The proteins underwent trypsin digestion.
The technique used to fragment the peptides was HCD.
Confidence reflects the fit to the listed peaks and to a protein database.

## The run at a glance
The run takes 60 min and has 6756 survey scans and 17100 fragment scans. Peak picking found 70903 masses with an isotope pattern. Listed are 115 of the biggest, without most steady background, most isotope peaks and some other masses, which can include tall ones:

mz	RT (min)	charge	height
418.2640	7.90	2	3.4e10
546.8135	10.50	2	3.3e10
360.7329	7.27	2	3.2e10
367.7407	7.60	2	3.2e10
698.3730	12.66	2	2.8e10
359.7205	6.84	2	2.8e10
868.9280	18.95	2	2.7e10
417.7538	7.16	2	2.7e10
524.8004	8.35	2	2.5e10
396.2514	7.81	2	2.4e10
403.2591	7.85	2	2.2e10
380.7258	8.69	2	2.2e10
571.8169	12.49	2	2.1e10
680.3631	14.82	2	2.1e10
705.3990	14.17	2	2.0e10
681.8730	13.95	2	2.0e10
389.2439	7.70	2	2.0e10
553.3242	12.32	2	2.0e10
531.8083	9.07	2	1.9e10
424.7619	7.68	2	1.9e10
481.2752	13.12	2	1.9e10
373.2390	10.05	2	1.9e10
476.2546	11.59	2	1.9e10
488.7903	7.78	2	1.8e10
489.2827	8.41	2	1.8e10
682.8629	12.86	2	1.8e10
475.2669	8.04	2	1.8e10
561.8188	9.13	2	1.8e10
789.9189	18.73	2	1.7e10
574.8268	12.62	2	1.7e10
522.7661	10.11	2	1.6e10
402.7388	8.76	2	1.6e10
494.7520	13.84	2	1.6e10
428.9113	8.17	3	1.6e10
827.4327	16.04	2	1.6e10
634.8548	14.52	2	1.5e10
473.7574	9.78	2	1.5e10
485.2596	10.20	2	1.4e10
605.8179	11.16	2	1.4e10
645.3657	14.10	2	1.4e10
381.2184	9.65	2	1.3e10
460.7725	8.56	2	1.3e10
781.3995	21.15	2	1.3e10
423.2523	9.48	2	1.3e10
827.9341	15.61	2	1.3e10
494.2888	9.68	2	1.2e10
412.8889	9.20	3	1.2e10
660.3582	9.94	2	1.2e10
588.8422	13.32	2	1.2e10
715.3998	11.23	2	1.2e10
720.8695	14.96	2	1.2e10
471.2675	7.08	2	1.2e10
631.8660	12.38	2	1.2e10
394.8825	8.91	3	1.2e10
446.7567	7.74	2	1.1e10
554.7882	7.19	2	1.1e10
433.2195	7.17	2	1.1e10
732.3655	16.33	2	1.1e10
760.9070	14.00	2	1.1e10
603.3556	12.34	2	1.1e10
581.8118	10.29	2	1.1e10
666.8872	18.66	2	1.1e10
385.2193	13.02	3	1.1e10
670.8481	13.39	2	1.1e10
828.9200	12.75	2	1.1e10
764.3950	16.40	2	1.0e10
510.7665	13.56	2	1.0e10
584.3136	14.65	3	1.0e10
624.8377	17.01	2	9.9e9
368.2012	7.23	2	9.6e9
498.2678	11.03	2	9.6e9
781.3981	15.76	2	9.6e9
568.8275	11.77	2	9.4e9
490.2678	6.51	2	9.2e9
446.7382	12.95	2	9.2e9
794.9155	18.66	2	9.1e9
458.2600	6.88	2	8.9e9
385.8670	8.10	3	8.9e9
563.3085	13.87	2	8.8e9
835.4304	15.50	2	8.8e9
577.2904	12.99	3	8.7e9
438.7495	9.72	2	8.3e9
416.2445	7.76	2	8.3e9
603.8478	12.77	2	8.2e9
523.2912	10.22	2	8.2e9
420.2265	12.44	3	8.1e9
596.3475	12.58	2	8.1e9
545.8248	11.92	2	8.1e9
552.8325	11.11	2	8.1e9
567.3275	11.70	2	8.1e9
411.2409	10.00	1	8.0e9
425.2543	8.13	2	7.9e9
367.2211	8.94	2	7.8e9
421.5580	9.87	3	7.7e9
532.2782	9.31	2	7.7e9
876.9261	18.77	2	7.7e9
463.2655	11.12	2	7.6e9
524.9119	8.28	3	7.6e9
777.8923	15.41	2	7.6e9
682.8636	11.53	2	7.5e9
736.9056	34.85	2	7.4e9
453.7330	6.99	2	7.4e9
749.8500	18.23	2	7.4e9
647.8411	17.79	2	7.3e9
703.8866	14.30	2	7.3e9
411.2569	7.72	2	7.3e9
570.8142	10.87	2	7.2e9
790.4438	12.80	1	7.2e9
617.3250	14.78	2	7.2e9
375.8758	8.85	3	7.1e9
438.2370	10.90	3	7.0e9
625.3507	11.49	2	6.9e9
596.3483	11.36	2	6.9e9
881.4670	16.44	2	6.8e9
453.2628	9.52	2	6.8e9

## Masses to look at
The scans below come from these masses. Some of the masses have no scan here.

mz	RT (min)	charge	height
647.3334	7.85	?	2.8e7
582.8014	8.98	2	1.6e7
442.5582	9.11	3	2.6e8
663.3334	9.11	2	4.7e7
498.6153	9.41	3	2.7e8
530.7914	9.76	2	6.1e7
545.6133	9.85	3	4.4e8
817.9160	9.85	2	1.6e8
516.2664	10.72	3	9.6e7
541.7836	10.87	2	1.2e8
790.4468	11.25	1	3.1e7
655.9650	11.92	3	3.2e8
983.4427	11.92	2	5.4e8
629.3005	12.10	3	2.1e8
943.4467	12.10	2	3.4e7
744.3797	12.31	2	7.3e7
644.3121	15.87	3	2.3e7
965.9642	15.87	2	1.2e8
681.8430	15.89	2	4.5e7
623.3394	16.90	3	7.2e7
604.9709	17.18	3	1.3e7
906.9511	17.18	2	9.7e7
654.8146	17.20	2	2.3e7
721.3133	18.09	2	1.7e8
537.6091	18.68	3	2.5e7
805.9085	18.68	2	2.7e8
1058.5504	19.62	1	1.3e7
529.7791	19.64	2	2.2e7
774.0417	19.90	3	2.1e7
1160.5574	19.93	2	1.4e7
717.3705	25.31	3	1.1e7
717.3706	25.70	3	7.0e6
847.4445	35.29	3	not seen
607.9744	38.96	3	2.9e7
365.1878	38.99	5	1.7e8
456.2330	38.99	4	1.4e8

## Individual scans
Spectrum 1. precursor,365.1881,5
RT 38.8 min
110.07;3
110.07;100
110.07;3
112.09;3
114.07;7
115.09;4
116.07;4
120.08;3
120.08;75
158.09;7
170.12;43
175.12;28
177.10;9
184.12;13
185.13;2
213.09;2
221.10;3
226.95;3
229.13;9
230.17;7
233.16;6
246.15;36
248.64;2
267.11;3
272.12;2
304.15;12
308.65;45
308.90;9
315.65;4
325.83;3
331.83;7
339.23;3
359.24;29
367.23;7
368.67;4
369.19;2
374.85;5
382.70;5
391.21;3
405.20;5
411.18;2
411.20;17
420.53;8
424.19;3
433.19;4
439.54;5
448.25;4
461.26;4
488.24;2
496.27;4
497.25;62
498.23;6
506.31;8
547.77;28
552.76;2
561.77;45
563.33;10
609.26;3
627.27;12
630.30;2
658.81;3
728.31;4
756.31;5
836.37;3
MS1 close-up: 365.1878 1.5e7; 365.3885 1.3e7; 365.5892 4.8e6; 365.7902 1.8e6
Possible identities:
  [TMT6plex]-HEERPDEHGFIAR | almost certain, 99%
Fragment assignments:
- H immonium, 110.07
- R-NH3 immonium, 112.09
- F immonium, 120.08
- y1-NH3, 158.09
- y1, 175.12
- b1++, 184.12
- int IA, 185.13
- int PD, 213.09
- y2-NH3, 229.13
- cleaved tag, 230.17
- y2, 246.15
- b2++, 248.64
- int EH, 267.11
- b3-H2O++, 304.15
- b6+++, 331.83
- a1, 339.23
- y3, 359.24
- b1, 367.23
- int RPD, 369.19
- b7+++, 374.85
- b4-NH3++, 382.70
- b4++, 391.21
- b8+++, 420.53
- b9+++, 439.54
- b6-H2O++, 488.24
- b2, 496.27
- b6++, 497.25
- int ERPD, 498.23
- y4, 506.31
- b7-H2O++, 552.76
- b7++, 561.77
- y5, 563.33
- b8++, 630.30
- b9++, 658.81

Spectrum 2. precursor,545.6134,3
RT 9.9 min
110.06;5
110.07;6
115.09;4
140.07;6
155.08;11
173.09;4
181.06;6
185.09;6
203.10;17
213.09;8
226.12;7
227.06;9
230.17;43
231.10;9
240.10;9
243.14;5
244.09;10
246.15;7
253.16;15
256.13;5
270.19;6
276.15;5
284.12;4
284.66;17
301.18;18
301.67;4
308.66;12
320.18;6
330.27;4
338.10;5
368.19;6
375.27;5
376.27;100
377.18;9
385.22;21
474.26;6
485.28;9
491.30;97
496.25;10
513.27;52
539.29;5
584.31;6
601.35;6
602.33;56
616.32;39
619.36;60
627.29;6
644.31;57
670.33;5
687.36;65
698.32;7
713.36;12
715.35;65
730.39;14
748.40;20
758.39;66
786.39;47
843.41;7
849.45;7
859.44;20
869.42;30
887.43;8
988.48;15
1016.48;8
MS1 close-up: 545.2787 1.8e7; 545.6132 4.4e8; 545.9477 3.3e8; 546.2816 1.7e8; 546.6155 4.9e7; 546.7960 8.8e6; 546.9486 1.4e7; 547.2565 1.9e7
Possible identities:
  IRDQMAATEQDK[TMT6plex] | almost certain, 99%
Fragment assignments:
- int AT-H2O, 155.08
- int AT, 173.09
- int TE-CO, 203.10
- int TE-H2O, 213.09
- cleaved tag, 230.17
- int TE, 231.10
- int DQ, 244.09
- y2++, 246.15
- b2-NH3, 253.16
- b2, 270.19
- y3-H2O++, 301.18
- y3-NH3++, 301.67
- b3-NH3, 368.19
- y1, 376.27
- b3, 385.22
- a4, 485.28
- y2, 491.30
- b4-NH3, 496.25
- b4, 513.27
- y3-H2O, 601.35
- y3-NH3, 602.33
- a5, 616.32
- y3, 619.36
- b5-NH3, 627.29
- b5, 644.31
- a6, 687.36
- b6-NH3, 698.32
- b6, 715.35
- y4-H2O, 730.39
- y4, 748.40
- a7, 758.39
- b7, 786.39
- y5, 849.45
- a8, 859.44
- b8-H2O, 869.42
- b8, 887.43
- a9, 988.48
- b9, 1016.48

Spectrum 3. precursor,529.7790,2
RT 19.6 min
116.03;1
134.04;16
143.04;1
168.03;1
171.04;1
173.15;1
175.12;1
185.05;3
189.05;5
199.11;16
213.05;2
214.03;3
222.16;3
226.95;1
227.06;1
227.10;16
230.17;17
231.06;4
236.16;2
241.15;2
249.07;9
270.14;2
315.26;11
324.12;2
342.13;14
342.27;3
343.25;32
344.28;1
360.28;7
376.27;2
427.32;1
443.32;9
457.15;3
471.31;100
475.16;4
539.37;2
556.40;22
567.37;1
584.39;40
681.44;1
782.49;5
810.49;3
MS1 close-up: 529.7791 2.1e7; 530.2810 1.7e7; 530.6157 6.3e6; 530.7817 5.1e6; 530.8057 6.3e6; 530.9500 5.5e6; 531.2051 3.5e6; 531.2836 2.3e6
Possible identities:
  [TMT6plex]-IQLPEDD | almost certain, 99%
Fragment assignments:
- y1-H2O, 116.03
- y1, 134.04
- int PE-CO, 199.11
- int PE, 227.10
- cleaved tag, 230.17
- y2-H2O, 231.06
- y2, 249.07
- a1, 315.26
- int PED-H2O, 324.12
- int PED, 342.13
- b1, 343.25
- a2, 443.32
- y4-H2O, 457.15
- b2, 471.31
- y4, 475.16
- a3, 556.40
- b3-NH3, 567.37
- b3, 584.39
- b4, 681.44
- a5, 782.49
- b5, 810.49

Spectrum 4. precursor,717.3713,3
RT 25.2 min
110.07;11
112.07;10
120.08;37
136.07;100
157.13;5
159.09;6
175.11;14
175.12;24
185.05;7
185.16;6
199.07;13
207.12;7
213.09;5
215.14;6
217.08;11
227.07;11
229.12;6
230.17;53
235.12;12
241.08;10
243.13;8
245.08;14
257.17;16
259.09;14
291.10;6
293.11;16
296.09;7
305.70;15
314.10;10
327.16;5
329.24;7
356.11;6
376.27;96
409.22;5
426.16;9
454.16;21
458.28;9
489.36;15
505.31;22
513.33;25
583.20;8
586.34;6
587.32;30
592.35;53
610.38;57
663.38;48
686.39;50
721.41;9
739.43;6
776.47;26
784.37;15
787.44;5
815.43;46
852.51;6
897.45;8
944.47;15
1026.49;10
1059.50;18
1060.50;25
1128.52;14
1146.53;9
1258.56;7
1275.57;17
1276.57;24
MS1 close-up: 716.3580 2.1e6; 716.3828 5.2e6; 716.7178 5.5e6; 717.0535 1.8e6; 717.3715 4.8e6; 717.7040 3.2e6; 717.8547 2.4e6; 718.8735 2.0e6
Possible identities:
  [TMT6plex]-VEEVEEDSEVLASEK[TMT6plex] | almost certain, 99%
Fragment assignments:
- cleaved tag, 230.17
- b1, 329.24
- y1, 376.27
- b2, 458.28
- y2, 505.31
- b3, 587.32
- y3, 592.35
- y4, 663.38
- b4, 686.39
- y5, 776.47
- a5, 787.44
- b5, 815.43
- b6, 944.47
- b7, 1059.50
- b8-H2O, 1128.52
- b8, 1146.53
- b9, 1275.57
- b9 isotope, 1276.57

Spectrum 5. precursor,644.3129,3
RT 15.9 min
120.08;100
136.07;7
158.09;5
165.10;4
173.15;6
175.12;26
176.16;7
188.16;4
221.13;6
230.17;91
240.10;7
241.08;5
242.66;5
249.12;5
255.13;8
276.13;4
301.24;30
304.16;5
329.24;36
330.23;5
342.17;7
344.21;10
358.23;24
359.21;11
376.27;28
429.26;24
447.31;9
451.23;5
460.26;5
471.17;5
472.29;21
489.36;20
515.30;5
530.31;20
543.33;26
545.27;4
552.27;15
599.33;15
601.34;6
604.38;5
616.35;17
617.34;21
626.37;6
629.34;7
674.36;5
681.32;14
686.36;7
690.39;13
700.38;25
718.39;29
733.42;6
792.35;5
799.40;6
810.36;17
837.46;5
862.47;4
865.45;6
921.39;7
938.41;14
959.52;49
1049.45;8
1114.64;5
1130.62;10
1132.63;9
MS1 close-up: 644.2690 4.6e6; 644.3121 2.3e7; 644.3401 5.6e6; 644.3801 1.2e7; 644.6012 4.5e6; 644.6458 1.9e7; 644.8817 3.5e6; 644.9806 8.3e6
Possible identities:
  [TMT6plex]-QATSTFQQEETFER | almost certain, 99%
Fragment assignments:
- F immonium, 120.08
- y1-NH3, 158.09
- y1, 175.12
- int TF-CO, 221.13
- cleaved tag, 230.17
- int TF, 249.12
- int FQ, 276.13
- y2, 304.16
- a1, 330.23
- b1, 358.23
- b2, 429.26
- y3, 451.23
- b3, 530.31
- y4, 552.27
- b4-H2O, 599.33
- b4, 617.34
- y5, 681.32
- a5, 690.39
- b5-H2O, 700.38
- b5, 718.39
- y6-H2O, 792.35
- y6, 810.36
- a6, 837.46
- b6, 865.45
- y7-NH3, 921.39
- y7, 938.41
- y8-NH3, 1049.45

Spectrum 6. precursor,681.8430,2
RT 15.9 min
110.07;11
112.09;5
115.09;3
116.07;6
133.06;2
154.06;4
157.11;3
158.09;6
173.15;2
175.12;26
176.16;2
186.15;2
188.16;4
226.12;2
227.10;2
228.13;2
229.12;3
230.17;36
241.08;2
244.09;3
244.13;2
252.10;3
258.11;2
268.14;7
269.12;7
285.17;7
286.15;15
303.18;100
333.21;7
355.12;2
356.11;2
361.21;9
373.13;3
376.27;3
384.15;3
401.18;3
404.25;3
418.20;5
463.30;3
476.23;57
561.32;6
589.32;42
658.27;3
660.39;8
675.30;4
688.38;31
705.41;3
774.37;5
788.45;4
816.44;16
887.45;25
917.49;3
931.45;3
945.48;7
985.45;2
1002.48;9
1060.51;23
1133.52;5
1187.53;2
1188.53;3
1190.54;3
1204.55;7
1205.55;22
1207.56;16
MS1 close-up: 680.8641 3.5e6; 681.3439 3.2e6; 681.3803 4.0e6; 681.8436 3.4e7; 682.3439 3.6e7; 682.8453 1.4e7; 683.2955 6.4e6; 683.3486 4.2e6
Possible identities:
  [TMT6plex]-MDLVQEDQR | almost certain, 99%
Fragment assignments:
- R-NH3 immonium, 112.09
- y1-H2O, 157.11
- y1-NH3, 158.09
- y1, 175.12
- int VQ, 228.13
- int DL, 229.12
- cleaved tag, 230.17
- int DQ, 244.09
- int QE, 258.11
- y2-H2O, 285.17
- y2-NH3, 286.15
- y2, 303.18
- a1, 333.21
- int QED-H2O, 355.12
- b1, 361.21
- int QED, 373.13
- y3-NH3, 401.18
- y3, 418.20
- b2, 476.23
- a3, 561.32
- b3, 589.32
- y5-NH3, 658.27
- a4, 660.39
- y5, 675.30
- b4, 688.38
- y6, 774.37
- a5, 788.45
- b5, 816.44
- y7, 887.45
- a6, 917.49
- b6, 945.48
- y8-NH3, 985.45
- y8, 1002.48
- b7, 1060.51

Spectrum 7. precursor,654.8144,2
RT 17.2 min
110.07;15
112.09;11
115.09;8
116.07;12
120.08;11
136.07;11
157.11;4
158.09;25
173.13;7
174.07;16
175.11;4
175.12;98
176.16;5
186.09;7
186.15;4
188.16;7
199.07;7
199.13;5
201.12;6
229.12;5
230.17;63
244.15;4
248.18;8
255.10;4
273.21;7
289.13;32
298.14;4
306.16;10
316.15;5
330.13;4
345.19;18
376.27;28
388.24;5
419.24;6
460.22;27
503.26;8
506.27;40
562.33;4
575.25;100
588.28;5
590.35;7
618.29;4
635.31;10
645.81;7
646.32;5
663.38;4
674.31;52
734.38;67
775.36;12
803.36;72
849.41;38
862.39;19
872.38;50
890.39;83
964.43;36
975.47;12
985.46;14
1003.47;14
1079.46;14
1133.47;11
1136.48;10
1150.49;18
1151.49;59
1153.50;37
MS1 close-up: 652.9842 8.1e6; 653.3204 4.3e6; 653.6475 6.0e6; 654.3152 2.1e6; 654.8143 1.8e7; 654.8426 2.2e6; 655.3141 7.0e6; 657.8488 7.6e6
Possible identities:
  [TMT6plex]-DDDVESIMR | almost certain, 99%
Fragment assignments:
- R-NH3 immonium, 112.09
- y1-H2O, 157.11
- y1-NH3, 158.09
- int SI-CO, 173.13
- y1, 175.12
- int SI, 201.12
- int VE, 229.12
- cleaved tag, 230.17
- y2-NH3, 289.13
- int VES-H2O, 298.14
- y2, 306.16
- int VES, 316.15
- int DDV, 330.13
- b1, 345.19
- y3, 419.24
- b2, 460.22
- y4, 506.27
- b3, 575.25
- y5-NH3, 618.29
- y5, 635.31
- prec-H2O++, 645.81
- a4, 646.32
- b4, 674.31
- y6, 734.38
- a5, 775.36
- b5, 803.36
- y7, 849.41
- a6, 862.39
- b6-H2O, 872.38
- b6, 890.39
- y8, 964.43
- a7, 975.47
- b7-H2O, 985.46
- b7, 1003.47

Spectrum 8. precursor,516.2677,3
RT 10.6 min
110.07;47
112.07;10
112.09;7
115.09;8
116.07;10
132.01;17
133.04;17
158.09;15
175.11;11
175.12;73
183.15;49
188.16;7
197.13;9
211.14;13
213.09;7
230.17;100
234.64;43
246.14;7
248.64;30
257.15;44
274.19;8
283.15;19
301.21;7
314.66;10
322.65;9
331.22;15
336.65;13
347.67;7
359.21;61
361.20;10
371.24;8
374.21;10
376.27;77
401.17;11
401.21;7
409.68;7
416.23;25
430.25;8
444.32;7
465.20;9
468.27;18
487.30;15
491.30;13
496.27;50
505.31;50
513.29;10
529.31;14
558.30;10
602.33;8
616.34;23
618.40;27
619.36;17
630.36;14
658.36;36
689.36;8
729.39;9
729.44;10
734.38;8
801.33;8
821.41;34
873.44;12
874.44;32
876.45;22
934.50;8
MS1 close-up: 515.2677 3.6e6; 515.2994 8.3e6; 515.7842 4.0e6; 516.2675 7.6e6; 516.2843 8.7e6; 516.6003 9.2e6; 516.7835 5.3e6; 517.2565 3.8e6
Possible identities:
  [TMT6plex]-EH[Oxidation]C[Carbamidomethyl]EQLEK[TMT6plex] | less likely, 30%
Fragment assignments:
- H immonium, 110.07
- C(cam) immonium, 133.04
- cleaved tag, 230.17
- a1, 331.22
- b3++, 336.65
- b1, 359.21
- y1, 376.27
- b4++, 401.17
- b5++, 465.20
- y2-H2O, 487.30
- y2, 505.31
- y3, 618.40
- b4, 801.33

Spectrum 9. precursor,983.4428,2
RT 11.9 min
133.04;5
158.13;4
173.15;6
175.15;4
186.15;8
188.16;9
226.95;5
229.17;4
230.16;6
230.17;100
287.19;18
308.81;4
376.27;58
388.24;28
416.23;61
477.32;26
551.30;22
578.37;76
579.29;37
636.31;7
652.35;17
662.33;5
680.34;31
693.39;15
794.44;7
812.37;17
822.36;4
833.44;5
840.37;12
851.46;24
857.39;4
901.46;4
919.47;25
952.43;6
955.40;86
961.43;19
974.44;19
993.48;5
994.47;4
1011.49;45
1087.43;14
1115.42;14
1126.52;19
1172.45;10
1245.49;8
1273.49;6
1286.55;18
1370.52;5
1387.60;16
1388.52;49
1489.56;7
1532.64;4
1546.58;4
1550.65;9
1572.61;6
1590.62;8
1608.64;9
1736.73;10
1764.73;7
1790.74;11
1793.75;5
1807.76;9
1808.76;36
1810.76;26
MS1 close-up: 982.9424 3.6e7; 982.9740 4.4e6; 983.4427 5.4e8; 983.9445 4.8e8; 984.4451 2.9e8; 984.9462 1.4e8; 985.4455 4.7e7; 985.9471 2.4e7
Possible identities:
  [TMT6plex]-GEYTC[Carbamidomethyl]DC[Carbamidomethyl]GTDTTK[TMT6plex] | almost certain, 99%
Fragment assignments:
- C(cam) immonium, 133.04
- cleaved tag, 230.17
- b1, 287.19
- y1, 376.27
- a2, 388.24
- b2, 416.23
- y2, 477.32
- a3, 551.30
- y3, 578.37
- b3, 579.29
- a4, 652.35
- b4-H2O, 662.33
- b4, 680.34
- y4, 693.39
- y5, 794.44
- a5, 812.37
- b5-H2O, 822.36
- y6-H2O, 833.44
- b5, 840.37
- y6, 851.46
- b6, 955.40
- prec-H2O++, 974.44
- y7-H2O, 993.48
- y7-NH3, 994.47
- y7, 1011.49
- a7, 1087.43
- b7, 1115.42
- y8, 1126.52
- b8, 1172.45
- a9, 1245.49
- b9, 1273.49
- y9, 1286.55
- b10-H2O, 1370.52
- y10, 1387.60
- b10, 1388.52
- b11, 1489.56
- y11-H2O, 1532.64
- y11, 1550.65
- b12-H2O, 1572.61
- b12, 1590.62

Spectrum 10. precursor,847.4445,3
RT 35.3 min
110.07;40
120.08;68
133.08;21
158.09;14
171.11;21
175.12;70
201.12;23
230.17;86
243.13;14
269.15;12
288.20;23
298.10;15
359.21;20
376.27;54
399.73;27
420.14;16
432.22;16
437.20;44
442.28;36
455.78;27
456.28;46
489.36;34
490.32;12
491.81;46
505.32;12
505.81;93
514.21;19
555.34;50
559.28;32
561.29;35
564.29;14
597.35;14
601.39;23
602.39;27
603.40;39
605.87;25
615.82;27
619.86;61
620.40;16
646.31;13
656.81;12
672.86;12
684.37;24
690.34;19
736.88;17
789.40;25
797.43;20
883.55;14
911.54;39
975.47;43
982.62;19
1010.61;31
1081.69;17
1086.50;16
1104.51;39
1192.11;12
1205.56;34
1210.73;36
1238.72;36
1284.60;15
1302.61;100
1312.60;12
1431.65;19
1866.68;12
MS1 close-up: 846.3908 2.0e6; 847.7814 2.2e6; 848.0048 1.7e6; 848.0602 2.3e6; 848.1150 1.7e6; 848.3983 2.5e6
Possible identities:
  [TMT6plex]-DRLPSIVVEPTEGEVESGELR | almost certain, 99%
Fragment assignments:
- y1-NH3, 158.09
- y1, 175.12
- int SI, 201.12
- cleaved tag, 230.17
- int EL, 243.13
- y2, 288.20
- b5++, 399.73
- b6++, 456.28
- b7++, 505.81
- int PTEGE, 514.21
- b8++, 555.34
- y5, 561.29
- b3-NH3, 597.35
- b9++, 619.86
- y6, 690.34
- y7, 789.40
- a6, 883.55
- b6, 911.54
- y9, 975.47
- a7, 982.62
- b7, 1010.61
- y10-H2O, 1086.50
- y10, 1104.51
- y11, 1205.56
- a9, 1210.73
- b9, 1238.72
- y12-H2O, 1284.60
- y12, 1302.61
- y13, 1431.65

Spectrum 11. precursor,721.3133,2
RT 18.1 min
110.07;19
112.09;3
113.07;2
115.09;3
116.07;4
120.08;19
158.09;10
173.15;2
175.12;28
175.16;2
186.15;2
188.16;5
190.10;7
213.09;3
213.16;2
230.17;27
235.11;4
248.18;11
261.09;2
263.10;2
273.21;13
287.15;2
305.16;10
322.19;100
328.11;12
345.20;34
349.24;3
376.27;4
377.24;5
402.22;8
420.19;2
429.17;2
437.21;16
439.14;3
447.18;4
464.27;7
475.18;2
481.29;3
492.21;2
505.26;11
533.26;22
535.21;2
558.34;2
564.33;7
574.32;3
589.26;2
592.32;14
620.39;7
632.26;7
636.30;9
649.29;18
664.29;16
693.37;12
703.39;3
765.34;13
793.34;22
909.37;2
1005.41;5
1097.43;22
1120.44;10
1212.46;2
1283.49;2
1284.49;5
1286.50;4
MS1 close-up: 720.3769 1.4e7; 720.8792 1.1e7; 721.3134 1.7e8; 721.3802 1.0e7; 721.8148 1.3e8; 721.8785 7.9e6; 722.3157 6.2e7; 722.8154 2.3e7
Possible identities:
  [TMT6plex]-N[Deamidated]GMMEPDDFR | almost certain, 99%
Fragment assignments:
- R-NH3 immonium, 112.09
- F immonium, 120.08
- y1-NH3, 158.09
- y1, 175.12
- int PD, 213.09
- cleaved tag, 230.17
- int DF-CO, 235.11
- int ME, 261.09
- int DF, 263.10
- y2-NH3, 305.16
- y2, 322.19
- int PDD, 328.11
- b1, 345.20
- b2, 402.22
- y3-NH3, 420.19
- y3, 437.21
- int PDDF, 475.18
- a3, 505.26
- b3, 533.26
- y4-NH3, 535.21
- y5-NH3, 632.26
- a4, 636.30
- y5, 649.29
- b4, 664.29
- a5, 765.34
- b5, 793.34
- y7, 909.37
- b7, 1005.41
- y9, 1097.43
- b8, 1120.44

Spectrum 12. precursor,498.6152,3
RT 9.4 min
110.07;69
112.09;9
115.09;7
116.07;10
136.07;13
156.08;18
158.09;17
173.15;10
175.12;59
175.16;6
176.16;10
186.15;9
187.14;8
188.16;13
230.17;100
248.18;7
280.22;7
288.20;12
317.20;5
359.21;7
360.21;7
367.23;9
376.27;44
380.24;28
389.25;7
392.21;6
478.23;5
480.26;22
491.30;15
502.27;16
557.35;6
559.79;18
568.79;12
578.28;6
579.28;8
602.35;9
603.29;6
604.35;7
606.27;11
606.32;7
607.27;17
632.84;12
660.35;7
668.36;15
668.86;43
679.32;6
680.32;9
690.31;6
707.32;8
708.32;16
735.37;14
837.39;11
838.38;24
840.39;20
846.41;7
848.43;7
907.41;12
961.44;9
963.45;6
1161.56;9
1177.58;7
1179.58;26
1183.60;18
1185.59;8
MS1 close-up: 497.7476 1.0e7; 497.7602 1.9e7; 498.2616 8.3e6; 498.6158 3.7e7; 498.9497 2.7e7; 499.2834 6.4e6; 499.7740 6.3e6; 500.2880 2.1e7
Possible identities:
  [TMT6plex]-K[TMT6plex]GDEDDK[TMT6plex] | almost certain, 99%
Fragment assignments:
- cleaved tag, 230.17
- y1, 376.27
- b3++, 380.24
- y2, 491.30
- b5++, 502.27
- b6++, 559.79
- y3, 606.32
- y4, 735.37
- y6, 907.41

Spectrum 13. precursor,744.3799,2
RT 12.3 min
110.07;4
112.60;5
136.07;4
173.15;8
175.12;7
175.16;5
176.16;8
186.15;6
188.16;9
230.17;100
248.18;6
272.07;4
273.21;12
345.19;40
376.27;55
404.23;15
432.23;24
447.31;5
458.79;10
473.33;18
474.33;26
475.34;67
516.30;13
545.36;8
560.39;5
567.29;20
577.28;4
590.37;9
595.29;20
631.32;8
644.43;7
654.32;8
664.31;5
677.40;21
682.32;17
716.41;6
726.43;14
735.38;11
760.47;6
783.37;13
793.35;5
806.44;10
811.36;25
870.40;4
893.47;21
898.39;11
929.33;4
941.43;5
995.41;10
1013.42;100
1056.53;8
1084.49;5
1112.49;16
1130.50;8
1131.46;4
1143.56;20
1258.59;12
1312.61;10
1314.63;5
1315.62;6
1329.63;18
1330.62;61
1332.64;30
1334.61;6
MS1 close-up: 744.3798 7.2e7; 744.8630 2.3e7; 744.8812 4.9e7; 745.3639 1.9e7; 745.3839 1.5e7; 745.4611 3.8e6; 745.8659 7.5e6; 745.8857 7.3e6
Possible identities:
  [TMT6plex]-DSYSESDVK[TMT6plex] | almost certain, 99%
Fragment assignments:
- Y immonium, 136.07
- cleaved tag, 230.17
- b1, 345.19
- y1, 376.27
- a2, 404.23
- b2, 432.23
- y2, 475.34
- a3, 567.29
- b3-H2O, 577.28
- y3, 590.37
- b3, 595.29
- a4, 654.32
- b4-H2O, 664.31
- y4, 677.40
- b4, 682.32
- prec-H2O++, 735.38
- a5, 783.37
- b5-H2O, 793.35
- y5, 806.44
- b5, 811.36
- a6, 870.40
- y6, 893.47
- b6, 898.39
- b7-H2O, 995.41
- b7, 1013.42
- y7, 1056.53
- a8, 1084.49
- b8, 1112.49
- y8, 1143.56

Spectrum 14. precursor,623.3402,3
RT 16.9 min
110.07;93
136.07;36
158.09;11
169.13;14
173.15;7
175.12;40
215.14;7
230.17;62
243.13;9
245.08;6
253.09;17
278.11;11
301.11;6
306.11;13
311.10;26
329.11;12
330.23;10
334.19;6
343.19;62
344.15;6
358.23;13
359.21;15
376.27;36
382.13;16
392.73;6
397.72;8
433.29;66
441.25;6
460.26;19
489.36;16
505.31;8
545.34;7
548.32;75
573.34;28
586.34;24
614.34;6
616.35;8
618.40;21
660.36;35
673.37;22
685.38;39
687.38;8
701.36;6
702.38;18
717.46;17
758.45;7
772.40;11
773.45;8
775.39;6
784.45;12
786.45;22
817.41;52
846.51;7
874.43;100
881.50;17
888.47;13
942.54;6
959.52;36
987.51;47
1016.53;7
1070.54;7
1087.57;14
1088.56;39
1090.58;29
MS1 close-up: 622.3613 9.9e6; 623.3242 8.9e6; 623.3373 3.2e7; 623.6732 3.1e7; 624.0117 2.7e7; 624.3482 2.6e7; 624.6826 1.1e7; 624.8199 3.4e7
Possible identities:
  [TMT6plex]-ETLEDGLPVHDGK[TMT6plex] | almost certain, 99%
Fragment assignments:
- H immonium, 110.07
- int TL, 215.14
- cleaved tag, 230.17
- int LE, 243.13
- int ED, 245.08
- int HD, 253.09
- y4-H2O++, 334.19
- y4++, 343.19
- b1, 359.21
- y1, 376.27
- y5++, 392.73
- y2, 433.29
- y6++, 441.25
- b2, 460.26
- a3, 545.34
- y3, 548.32
- b3, 573.34
- y4, 685.38
- b4, 702.38
- y5, 784.45
- b5, 817.41
- b6, 874.43
- y6, 881.50
- a7, 959.52
- b7, 987.51

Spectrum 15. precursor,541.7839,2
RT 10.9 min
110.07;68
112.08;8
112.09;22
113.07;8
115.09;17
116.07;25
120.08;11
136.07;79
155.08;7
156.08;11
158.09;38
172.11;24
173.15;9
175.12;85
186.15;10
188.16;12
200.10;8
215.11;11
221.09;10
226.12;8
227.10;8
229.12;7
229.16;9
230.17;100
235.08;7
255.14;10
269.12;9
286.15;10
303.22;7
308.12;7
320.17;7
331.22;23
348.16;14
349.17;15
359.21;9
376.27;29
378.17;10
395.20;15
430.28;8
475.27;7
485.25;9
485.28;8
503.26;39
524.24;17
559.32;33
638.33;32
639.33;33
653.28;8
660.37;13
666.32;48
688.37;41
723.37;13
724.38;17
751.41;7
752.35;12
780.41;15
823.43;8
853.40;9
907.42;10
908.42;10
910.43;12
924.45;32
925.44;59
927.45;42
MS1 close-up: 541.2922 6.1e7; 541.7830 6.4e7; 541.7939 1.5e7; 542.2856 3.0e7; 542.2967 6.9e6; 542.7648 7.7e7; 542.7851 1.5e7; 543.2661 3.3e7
Possible identities:
  [TMT6plex]-TVEEYGR | almost certain, 99%
Fragment assignments:
- R-NH3 immonium, 112.09
- Y immonium, 136.07
- y1-NH3, 158.09
- y1, 175.12
- y2-NH3, 215.11
- cleaved tag, 230.17
- a1, 303.22
- b1, 331.22
- y3-NH3, 378.17
- y3, 395.20
- b2, 430.28
- y4, 524.24
- b3, 559.32
- y5, 653.28
- a4, 660.37
- b4, 688.37
- y6, 752.35

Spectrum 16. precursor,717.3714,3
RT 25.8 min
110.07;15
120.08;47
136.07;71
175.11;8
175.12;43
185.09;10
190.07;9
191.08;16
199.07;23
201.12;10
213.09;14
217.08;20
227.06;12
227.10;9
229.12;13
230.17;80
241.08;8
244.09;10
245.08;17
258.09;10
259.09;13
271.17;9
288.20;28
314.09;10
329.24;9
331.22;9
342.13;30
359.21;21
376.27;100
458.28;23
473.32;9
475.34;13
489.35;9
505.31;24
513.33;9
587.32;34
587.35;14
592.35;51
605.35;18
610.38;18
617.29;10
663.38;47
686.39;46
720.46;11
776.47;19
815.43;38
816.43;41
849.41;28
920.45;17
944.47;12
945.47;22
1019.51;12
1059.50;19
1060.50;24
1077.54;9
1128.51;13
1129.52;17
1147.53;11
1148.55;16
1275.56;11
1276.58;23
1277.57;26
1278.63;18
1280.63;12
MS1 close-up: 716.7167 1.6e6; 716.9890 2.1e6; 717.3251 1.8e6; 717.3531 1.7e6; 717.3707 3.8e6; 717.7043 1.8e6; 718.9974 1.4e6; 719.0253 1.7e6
The same precursor as scan 4. Recurring here: scan 4's b6, b7, b9, y1, y2, y3, y4 and y5.
Possible identities:
  [TMT6plex]-VEEVEEDSEVLASEK[TMT6plex] | almost certain, 99%
Fragment assignments:
- cleaved tag, 230.17
- b1, 329.24
- y1, 376.27
- b2, 458.28
- y2, 505.31
- b3, 587.32
- y3, 592.35
- y4, 663.38
- b4, 686.39
- y5, 776.47
- b5, 815.43
- b6, 944.47
- b7, 1059.50
- b7 isotope, 1060.50
- b8-H2O, 1128.51
- b8-H2O isotope, 1129.52
- b9, 1275.56

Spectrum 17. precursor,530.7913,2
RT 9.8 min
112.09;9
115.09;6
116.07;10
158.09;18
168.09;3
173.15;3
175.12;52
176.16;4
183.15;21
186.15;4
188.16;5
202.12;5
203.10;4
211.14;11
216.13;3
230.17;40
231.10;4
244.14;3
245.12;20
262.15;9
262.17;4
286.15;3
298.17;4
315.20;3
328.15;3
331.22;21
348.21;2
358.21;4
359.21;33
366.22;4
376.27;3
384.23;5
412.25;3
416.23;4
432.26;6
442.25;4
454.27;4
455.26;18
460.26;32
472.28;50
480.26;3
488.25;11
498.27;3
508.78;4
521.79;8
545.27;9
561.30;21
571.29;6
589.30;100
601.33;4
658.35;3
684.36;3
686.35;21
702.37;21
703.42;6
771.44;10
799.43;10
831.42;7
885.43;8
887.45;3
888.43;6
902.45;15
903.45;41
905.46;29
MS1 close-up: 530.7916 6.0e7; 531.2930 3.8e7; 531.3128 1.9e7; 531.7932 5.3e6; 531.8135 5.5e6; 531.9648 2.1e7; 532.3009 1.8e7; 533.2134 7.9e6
Possible identities:
  [TMT6plex]-ETEPISR | almost certain, 99%
Fragment assignments:
- R-NH3 immonium, 112.09
- y1-NH3, 158.09
- y1, 175.12
- int PI-CO, 183.15
- int TE-CO, 203.10
- int PI, 211.14
- cleaved tag, 230.17
- int TE, 231.10
- y2-H2O, 244.14
- y2-NH3, 245.12
- y2, 262.15
- int PIS, 298.17
- int TEP, 328.15
- a1, 331.22
- y3-NH3, 358.21
- b1, 359.21
- a2, 432.26
- b2-H2O, 442.25
- y4-H2O, 454.27
- y4-NH3, 455.26
- b2, 460.26
- y4, 472.28
- prec-H2O++, 521.79
- a3, 561.30
- b3-H2O, 571.29
- b3, 589.30
- y5, 601.33
- y6-H2O, 684.36
- b4, 686.35
- y6, 702.37
- a5, 771.44
- b5, 799.43

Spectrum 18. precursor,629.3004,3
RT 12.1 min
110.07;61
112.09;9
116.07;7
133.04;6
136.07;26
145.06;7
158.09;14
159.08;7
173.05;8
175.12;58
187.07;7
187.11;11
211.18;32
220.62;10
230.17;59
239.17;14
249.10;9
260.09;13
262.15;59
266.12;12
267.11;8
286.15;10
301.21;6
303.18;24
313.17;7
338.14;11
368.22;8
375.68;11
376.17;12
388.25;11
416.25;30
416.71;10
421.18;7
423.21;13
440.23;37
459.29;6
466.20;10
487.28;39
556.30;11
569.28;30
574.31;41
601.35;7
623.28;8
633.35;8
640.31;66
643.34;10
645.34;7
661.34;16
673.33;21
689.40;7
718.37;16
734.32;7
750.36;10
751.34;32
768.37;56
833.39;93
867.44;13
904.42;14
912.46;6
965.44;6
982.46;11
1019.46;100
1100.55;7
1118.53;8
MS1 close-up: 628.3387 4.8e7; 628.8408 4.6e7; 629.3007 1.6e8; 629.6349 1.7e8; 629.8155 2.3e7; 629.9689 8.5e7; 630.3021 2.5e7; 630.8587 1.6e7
Possible identities:
  [TMT6plex]-WASSGDADVQAEHQR | almost certain, 99%
Fragment assignments:
- H immonium, 110.07
- R-NH3 immonium, 112.09
- int SG, 145.06
- y1-NH3, 158.09
- int AS, 159.08
- int GD, 173.05
- y1, 175.12
- int DA, 187.07
- y3++, 220.62
- cleaved tag, 230.17
- int EH-H2O, 249.10
- int SGD, 260.09
- int HQ, 266.12
- int EH, 267.11
- y2-NH3, 286.15
- y2, 303.18
- int AEH, 338.14
- y6-H2O++, 375.68
- y6-NH3++, 376.17
- a1, 388.25
- b1, 416.25
- y3-NH3, 423.21
- y3, 440.23
- a2, 459.29
- int QAEH, 466.20
- b2, 487.28
- b3-H2O, 556.30
- y4, 569.28
- b3, 574.31
- y5-NH3, 623.28
- a4, 633.35
- y5, 640.31
- b4-H2O, 643.34
- b4, 661.34
- b5, 718.37
- y6-H2O, 750.36
- y6-NH3, 751.34
- y6, 768.37
- b6, 833.39
- y7, 867.44
- b7, 904.42
- y8-NH3, 965.44
- y8, 982.46
- b8, 1019.46
- b9, 1118.53

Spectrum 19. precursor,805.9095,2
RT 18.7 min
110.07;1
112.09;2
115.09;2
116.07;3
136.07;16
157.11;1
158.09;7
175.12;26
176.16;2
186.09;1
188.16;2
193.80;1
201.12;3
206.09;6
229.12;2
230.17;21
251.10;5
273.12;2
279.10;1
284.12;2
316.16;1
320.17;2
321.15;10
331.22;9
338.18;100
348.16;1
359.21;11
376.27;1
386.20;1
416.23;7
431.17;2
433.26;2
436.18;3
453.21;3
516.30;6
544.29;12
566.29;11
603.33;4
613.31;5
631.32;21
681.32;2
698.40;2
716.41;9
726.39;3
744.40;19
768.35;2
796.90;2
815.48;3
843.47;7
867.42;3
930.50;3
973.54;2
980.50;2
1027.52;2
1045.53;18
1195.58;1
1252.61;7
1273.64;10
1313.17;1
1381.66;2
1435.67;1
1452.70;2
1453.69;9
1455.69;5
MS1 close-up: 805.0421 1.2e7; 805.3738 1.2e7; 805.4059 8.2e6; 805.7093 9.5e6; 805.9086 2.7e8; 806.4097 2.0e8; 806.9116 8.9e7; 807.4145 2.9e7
Possible identities:
  [TMT6plex]-EGQSLVSDIDYR | almost certain, 99%
Fragment assignments:
- R-NH3 immonium, 112.09
- Y immonium, 136.07
- y1-H2O, 157.11
- y1-NH3, 158.09
- y1, 175.12
- int GQ, 186.09
- int SL, 201.12
- int DI, 229.12
- cleaved tag, 230.17
- int DY-CO, 251.10
- int GQS, 273.12
- int DY, 279.10
- y2-H2O, 320.17
- y2-NH3, 321.15
- a1, 331.22
- y2, 338.18
- b1, 359.21
- int GQSL, 386.20
- b2, 416.23
- int SDID, 431.17
- y3-NH3, 436.18
- y3, 453.21
- a3, 516.30
- b3, 544.29
- y4, 566.29
- a4, 603.33
- b4-H2O, 613.31
- b4, 631.32
- y5, 681.32
- a5, 716.41
- b5-H2O, 726.39
- b5, 744.40
- y6, 768.35
- prec-H2O++, 796.90
- a6, 815.48
- b6, 843.47
- y7, 867.42
- b7, 930.50
- y8, 980.50
- b8-H2O, 1027.52
- b8, 1045.53
- y10, 1195.58
- y11, 1252.61
- b10, 1273.64

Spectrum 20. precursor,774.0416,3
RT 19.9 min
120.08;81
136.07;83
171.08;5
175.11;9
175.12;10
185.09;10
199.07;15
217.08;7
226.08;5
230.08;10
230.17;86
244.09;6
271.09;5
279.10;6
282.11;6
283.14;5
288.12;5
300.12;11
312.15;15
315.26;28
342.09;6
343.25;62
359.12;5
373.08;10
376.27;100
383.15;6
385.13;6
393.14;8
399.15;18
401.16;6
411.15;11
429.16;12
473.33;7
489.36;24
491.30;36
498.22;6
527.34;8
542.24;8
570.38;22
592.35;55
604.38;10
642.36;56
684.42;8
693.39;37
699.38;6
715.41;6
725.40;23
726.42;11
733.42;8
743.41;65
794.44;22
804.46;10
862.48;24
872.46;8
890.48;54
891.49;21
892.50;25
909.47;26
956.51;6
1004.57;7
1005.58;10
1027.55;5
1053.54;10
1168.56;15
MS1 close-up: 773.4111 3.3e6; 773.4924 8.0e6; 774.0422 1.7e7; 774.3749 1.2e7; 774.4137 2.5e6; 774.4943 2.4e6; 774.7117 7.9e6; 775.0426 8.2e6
Possible identities:
  [TMT6plex]-IPSDTFYDNEDTTTDK[TMT6plex] | almost certain, 99%
Fragment assignments:
- F immonium, 120.08
- Y immonium, 136.07
- int PS, 185.09
- int DT-H2O, 199.07
- int DT, 217.08
- int NE-H2O, 226.08
- int DN, 230.08
- cleaved tag, 230.17
- int NE, 244.09
- int YD, 279.10
- int PSD-H2O, 282.11
- int PSD, 300.12
- a1, 315.26
- b1, 343.25
- int DNE, 359.12
- y1, 376.27
- int YDN, 393.14
- int PSDT, 401.16
- y2, 491.30
- b3, 527.34
- y3, 592.35
- b4, 642.36
- y4, 693.39
- a5, 715.41
- b5-H2O, 725.40
- b5, 743.41
- y5, 794.44
- a6, 862.48
- b6-H2O, 872.46
- b6, 890.48
- y6, 909.47
- b7, 1053.54
- b8, 1168.56

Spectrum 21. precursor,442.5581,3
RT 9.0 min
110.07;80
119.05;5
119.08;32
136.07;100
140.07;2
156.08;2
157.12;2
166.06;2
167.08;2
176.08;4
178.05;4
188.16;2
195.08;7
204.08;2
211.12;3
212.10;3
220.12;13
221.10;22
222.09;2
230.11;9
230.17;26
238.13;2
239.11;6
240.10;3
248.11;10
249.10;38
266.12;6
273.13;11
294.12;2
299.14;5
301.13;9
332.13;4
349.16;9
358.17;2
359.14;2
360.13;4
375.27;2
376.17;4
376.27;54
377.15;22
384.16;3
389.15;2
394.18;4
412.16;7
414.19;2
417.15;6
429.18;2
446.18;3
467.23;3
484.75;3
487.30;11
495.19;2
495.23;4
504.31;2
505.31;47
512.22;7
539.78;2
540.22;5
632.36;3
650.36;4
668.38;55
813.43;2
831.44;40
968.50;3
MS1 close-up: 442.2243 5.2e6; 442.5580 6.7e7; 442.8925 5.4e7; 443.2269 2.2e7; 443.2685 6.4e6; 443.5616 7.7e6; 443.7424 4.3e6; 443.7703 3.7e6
Possible identities:
  TQQHYYEK[TMT6plex] | almost certain, 99%
Fragment assignments:
- H immonium, 110.07
- Y immonium, 136.07
- b2-H2O, 212.10
- b2, 230.11
- cleaved tag, 230.17
- int QH-CO, 238.13
- b4-H2O++, 239.11
- int QH, 266.12
- int HY-CO, 273.13
- int HY, 301.13
- b3, 358.17
- y1, 376.27
- int QQH, 394.18
- int QHY, 429.18
- a4, 467.23
- y5++, 484.75
- y2-H2O, 487.30
- b4, 495.23
- y2, 505.31
- y6-H2O++, 539.78
- y3-H2O, 650.36
- y3, 668.38
- y4-H2O, 813.43
- y4, 831.44
- y5, 968.50

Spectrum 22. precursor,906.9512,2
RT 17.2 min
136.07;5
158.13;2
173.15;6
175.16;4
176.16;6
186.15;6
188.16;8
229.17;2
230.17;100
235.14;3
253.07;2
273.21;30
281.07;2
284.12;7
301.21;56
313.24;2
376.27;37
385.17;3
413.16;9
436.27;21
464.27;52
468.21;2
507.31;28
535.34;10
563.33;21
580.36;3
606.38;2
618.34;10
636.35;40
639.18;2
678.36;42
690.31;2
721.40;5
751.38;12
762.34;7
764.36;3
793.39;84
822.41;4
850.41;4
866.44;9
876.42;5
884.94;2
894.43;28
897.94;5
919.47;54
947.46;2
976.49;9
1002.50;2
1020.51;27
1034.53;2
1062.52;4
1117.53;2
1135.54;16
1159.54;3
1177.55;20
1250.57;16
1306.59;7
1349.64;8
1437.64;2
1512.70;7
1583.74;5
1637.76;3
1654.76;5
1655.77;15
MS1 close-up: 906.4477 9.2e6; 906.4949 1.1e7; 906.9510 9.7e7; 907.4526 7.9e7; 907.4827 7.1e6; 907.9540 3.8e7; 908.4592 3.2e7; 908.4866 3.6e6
Possible identities:
  [TMT6plex]-AYVDDTPADEMK[TMT6plex] | almost certain, 99%
Fragment assignments:
- Y immonium, 136.07
- cleaved tag, 230.17
- a1, 273.21
- int PAD, 284.12
- b1, 301.21
- y1, 376.27
- int DTPA, 385.17
- int PADE, 413.16
- a2, 436.27
- b2, 464.27
- y2, 507.31
- a3, 535.34
- b3, 563.33
- y3-H2O, 618.34
- y3, 636.35
- b4, 678.36
- y4, 751.38
- b5, 793.39
- y5, 822.41
- a6, 866.44
- b6-H2O, 876.42
- b6, 894.43
- prec-H2O++, 897.94
- y6, 919.47
- y7-H2O, 1002.50
- y7, 1020.51
- a8, 1034.53
- b8, 1062.52
- y8-H2O, 1117.53
- y8, 1135.54
- b9-H2O, 1159.54
- b9, 1177.55
- y9, 1250.57
- b10, 1306.59
- y10, 1349.64
- b11, 1437.64
- y11, 1512.70

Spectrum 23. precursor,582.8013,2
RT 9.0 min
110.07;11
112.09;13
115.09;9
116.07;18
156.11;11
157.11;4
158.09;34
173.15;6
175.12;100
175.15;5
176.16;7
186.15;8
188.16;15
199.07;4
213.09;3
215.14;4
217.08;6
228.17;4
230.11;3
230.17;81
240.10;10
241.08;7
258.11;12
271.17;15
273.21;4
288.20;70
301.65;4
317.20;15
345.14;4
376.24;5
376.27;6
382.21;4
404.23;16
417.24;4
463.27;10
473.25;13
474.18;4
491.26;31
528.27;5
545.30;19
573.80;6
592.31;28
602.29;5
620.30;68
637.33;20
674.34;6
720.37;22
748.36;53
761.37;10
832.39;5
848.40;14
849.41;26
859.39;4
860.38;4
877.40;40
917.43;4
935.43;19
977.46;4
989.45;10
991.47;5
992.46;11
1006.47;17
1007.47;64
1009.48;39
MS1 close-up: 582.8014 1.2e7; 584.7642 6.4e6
Possible identities:
  [TMT6plex]-SSSEQELR | almost certain, 99%
Fragment assignments:
- R-NH3 immonium, 112.09
- y1-H2O, 157.11
- y1-NH3, 158.09
- y1, 175.12
- int SE-H2O, 199.07
- int SE, 217.08
- int EQ-CO, 230.11
- cleaved tag, 230.17
- int EQ-H2O, 240.10
- int EQ, 258.11
- y2-NH3, 271.17
- y2, 288.20
- b1, 317.20
- int SEQ, 345.14
- a2, 376.24
- b2, 404.23
- y3, 417.24
- a3, 463.27
- b3-H2O, 473.25
- int SEQE, 474.18
- b3, 491.26
- y4-NH3, 528.27
- y4, 545.30
- prec-H2O++, 573.80
- a4, 592.31
- b4-H2O, 602.29
- b4, 620.30
- y5, 674.34
- a5, 720.37
- b5, 748.36
- y6, 761.37
- y7, 848.40
- a6, 849.41
- b6-H2O, 859.39
- b6-NH3, 860.38
- b6, 877.40

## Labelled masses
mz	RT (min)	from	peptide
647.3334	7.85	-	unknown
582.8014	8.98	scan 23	[TMT6plex]-SSSEQELR
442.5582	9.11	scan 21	TQQHYYEK[TMT6plex]
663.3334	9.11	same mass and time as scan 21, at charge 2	TQQHYYEK[TMT6plex]
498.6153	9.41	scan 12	[TMT6plex]-K[TMT6plex]GDEDDK[TMT6plex]
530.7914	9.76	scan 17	[TMT6plex]-ETEPISR
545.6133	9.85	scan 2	IRDQMAATEQDK[TMT6plex]
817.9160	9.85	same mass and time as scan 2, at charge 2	IRDQMAATEQDK[TMT6plex]
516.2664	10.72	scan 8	[TMT6plex]-EH[Oxidation]C[Carbamidomethyl]EQLEK[TMT6plex] (only a guess)
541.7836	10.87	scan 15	[TMT6plex]-TVEEYGR
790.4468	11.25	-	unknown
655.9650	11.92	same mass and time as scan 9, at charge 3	[TMT6plex]-GEYTC[Carbamidomethyl]DC[Carbamidomethyl]GTDTTK[TMT6plex]
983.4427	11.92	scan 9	[TMT6plex]-GEYTC[Carbamidomethyl]DC[Carbamidomethyl]GTDTTK[TMT6plex]
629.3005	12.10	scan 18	[TMT6plex]-WASSGDADVQAEHQR
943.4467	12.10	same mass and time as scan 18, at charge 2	[TMT6plex]-WASSGDADVQAEHQR
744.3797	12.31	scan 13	[TMT6plex]-DSYSESDVK[TMT6plex]
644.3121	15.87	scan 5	[TMT6plex]-QATSTFQQEETFER
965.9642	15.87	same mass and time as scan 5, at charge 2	[TMT6plex]-QATSTFQQEETFER
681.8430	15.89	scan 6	[TMT6plex]-MDLVQEDQR
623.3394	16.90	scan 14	[TMT6plex]-ETLEDGLPVHDGK[TMT6plex]
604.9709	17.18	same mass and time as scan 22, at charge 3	[TMT6plex]-AYVDDTPADEMK[TMT6plex]
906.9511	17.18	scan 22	[TMT6plex]-AYVDDTPADEMK[TMT6plex]
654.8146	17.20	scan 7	[TMT6plex]-DDDVESIMR
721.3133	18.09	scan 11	[TMT6plex]-N[Deamidated]GMMEPDDFR
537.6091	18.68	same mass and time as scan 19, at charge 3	[TMT6plex]-EGQSLVSDIDYR
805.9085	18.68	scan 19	[TMT6plex]-EGQSLVSDIDYR
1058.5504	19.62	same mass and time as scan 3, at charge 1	[TMT6plex]-IQLPEDD
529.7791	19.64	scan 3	[TMT6plex]-IQLPEDD
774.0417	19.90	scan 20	[TMT6plex]-IPSDTFYDNEDTTTDK[TMT6plex]
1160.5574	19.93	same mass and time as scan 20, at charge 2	[TMT6plex]-IPSDTFYDNEDTTTDK[TMT6plex]
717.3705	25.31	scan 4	[TMT6plex]-VEEVEEDSEVLASEK[TMT6plex]
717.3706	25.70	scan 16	[TMT6plex]-VEEVEEDSEVLASEK[TMT6plex]
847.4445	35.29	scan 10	[TMT6plex]-DRLPSIVVEPTEGEVESGELR
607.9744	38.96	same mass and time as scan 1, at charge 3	[TMT6plex]-HEERPDEHGFIAR
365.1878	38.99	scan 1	[TMT6plex]-HEERPDEHGFIAR
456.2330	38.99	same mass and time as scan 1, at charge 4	[TMT6plex]-HEERPDEHGFIAR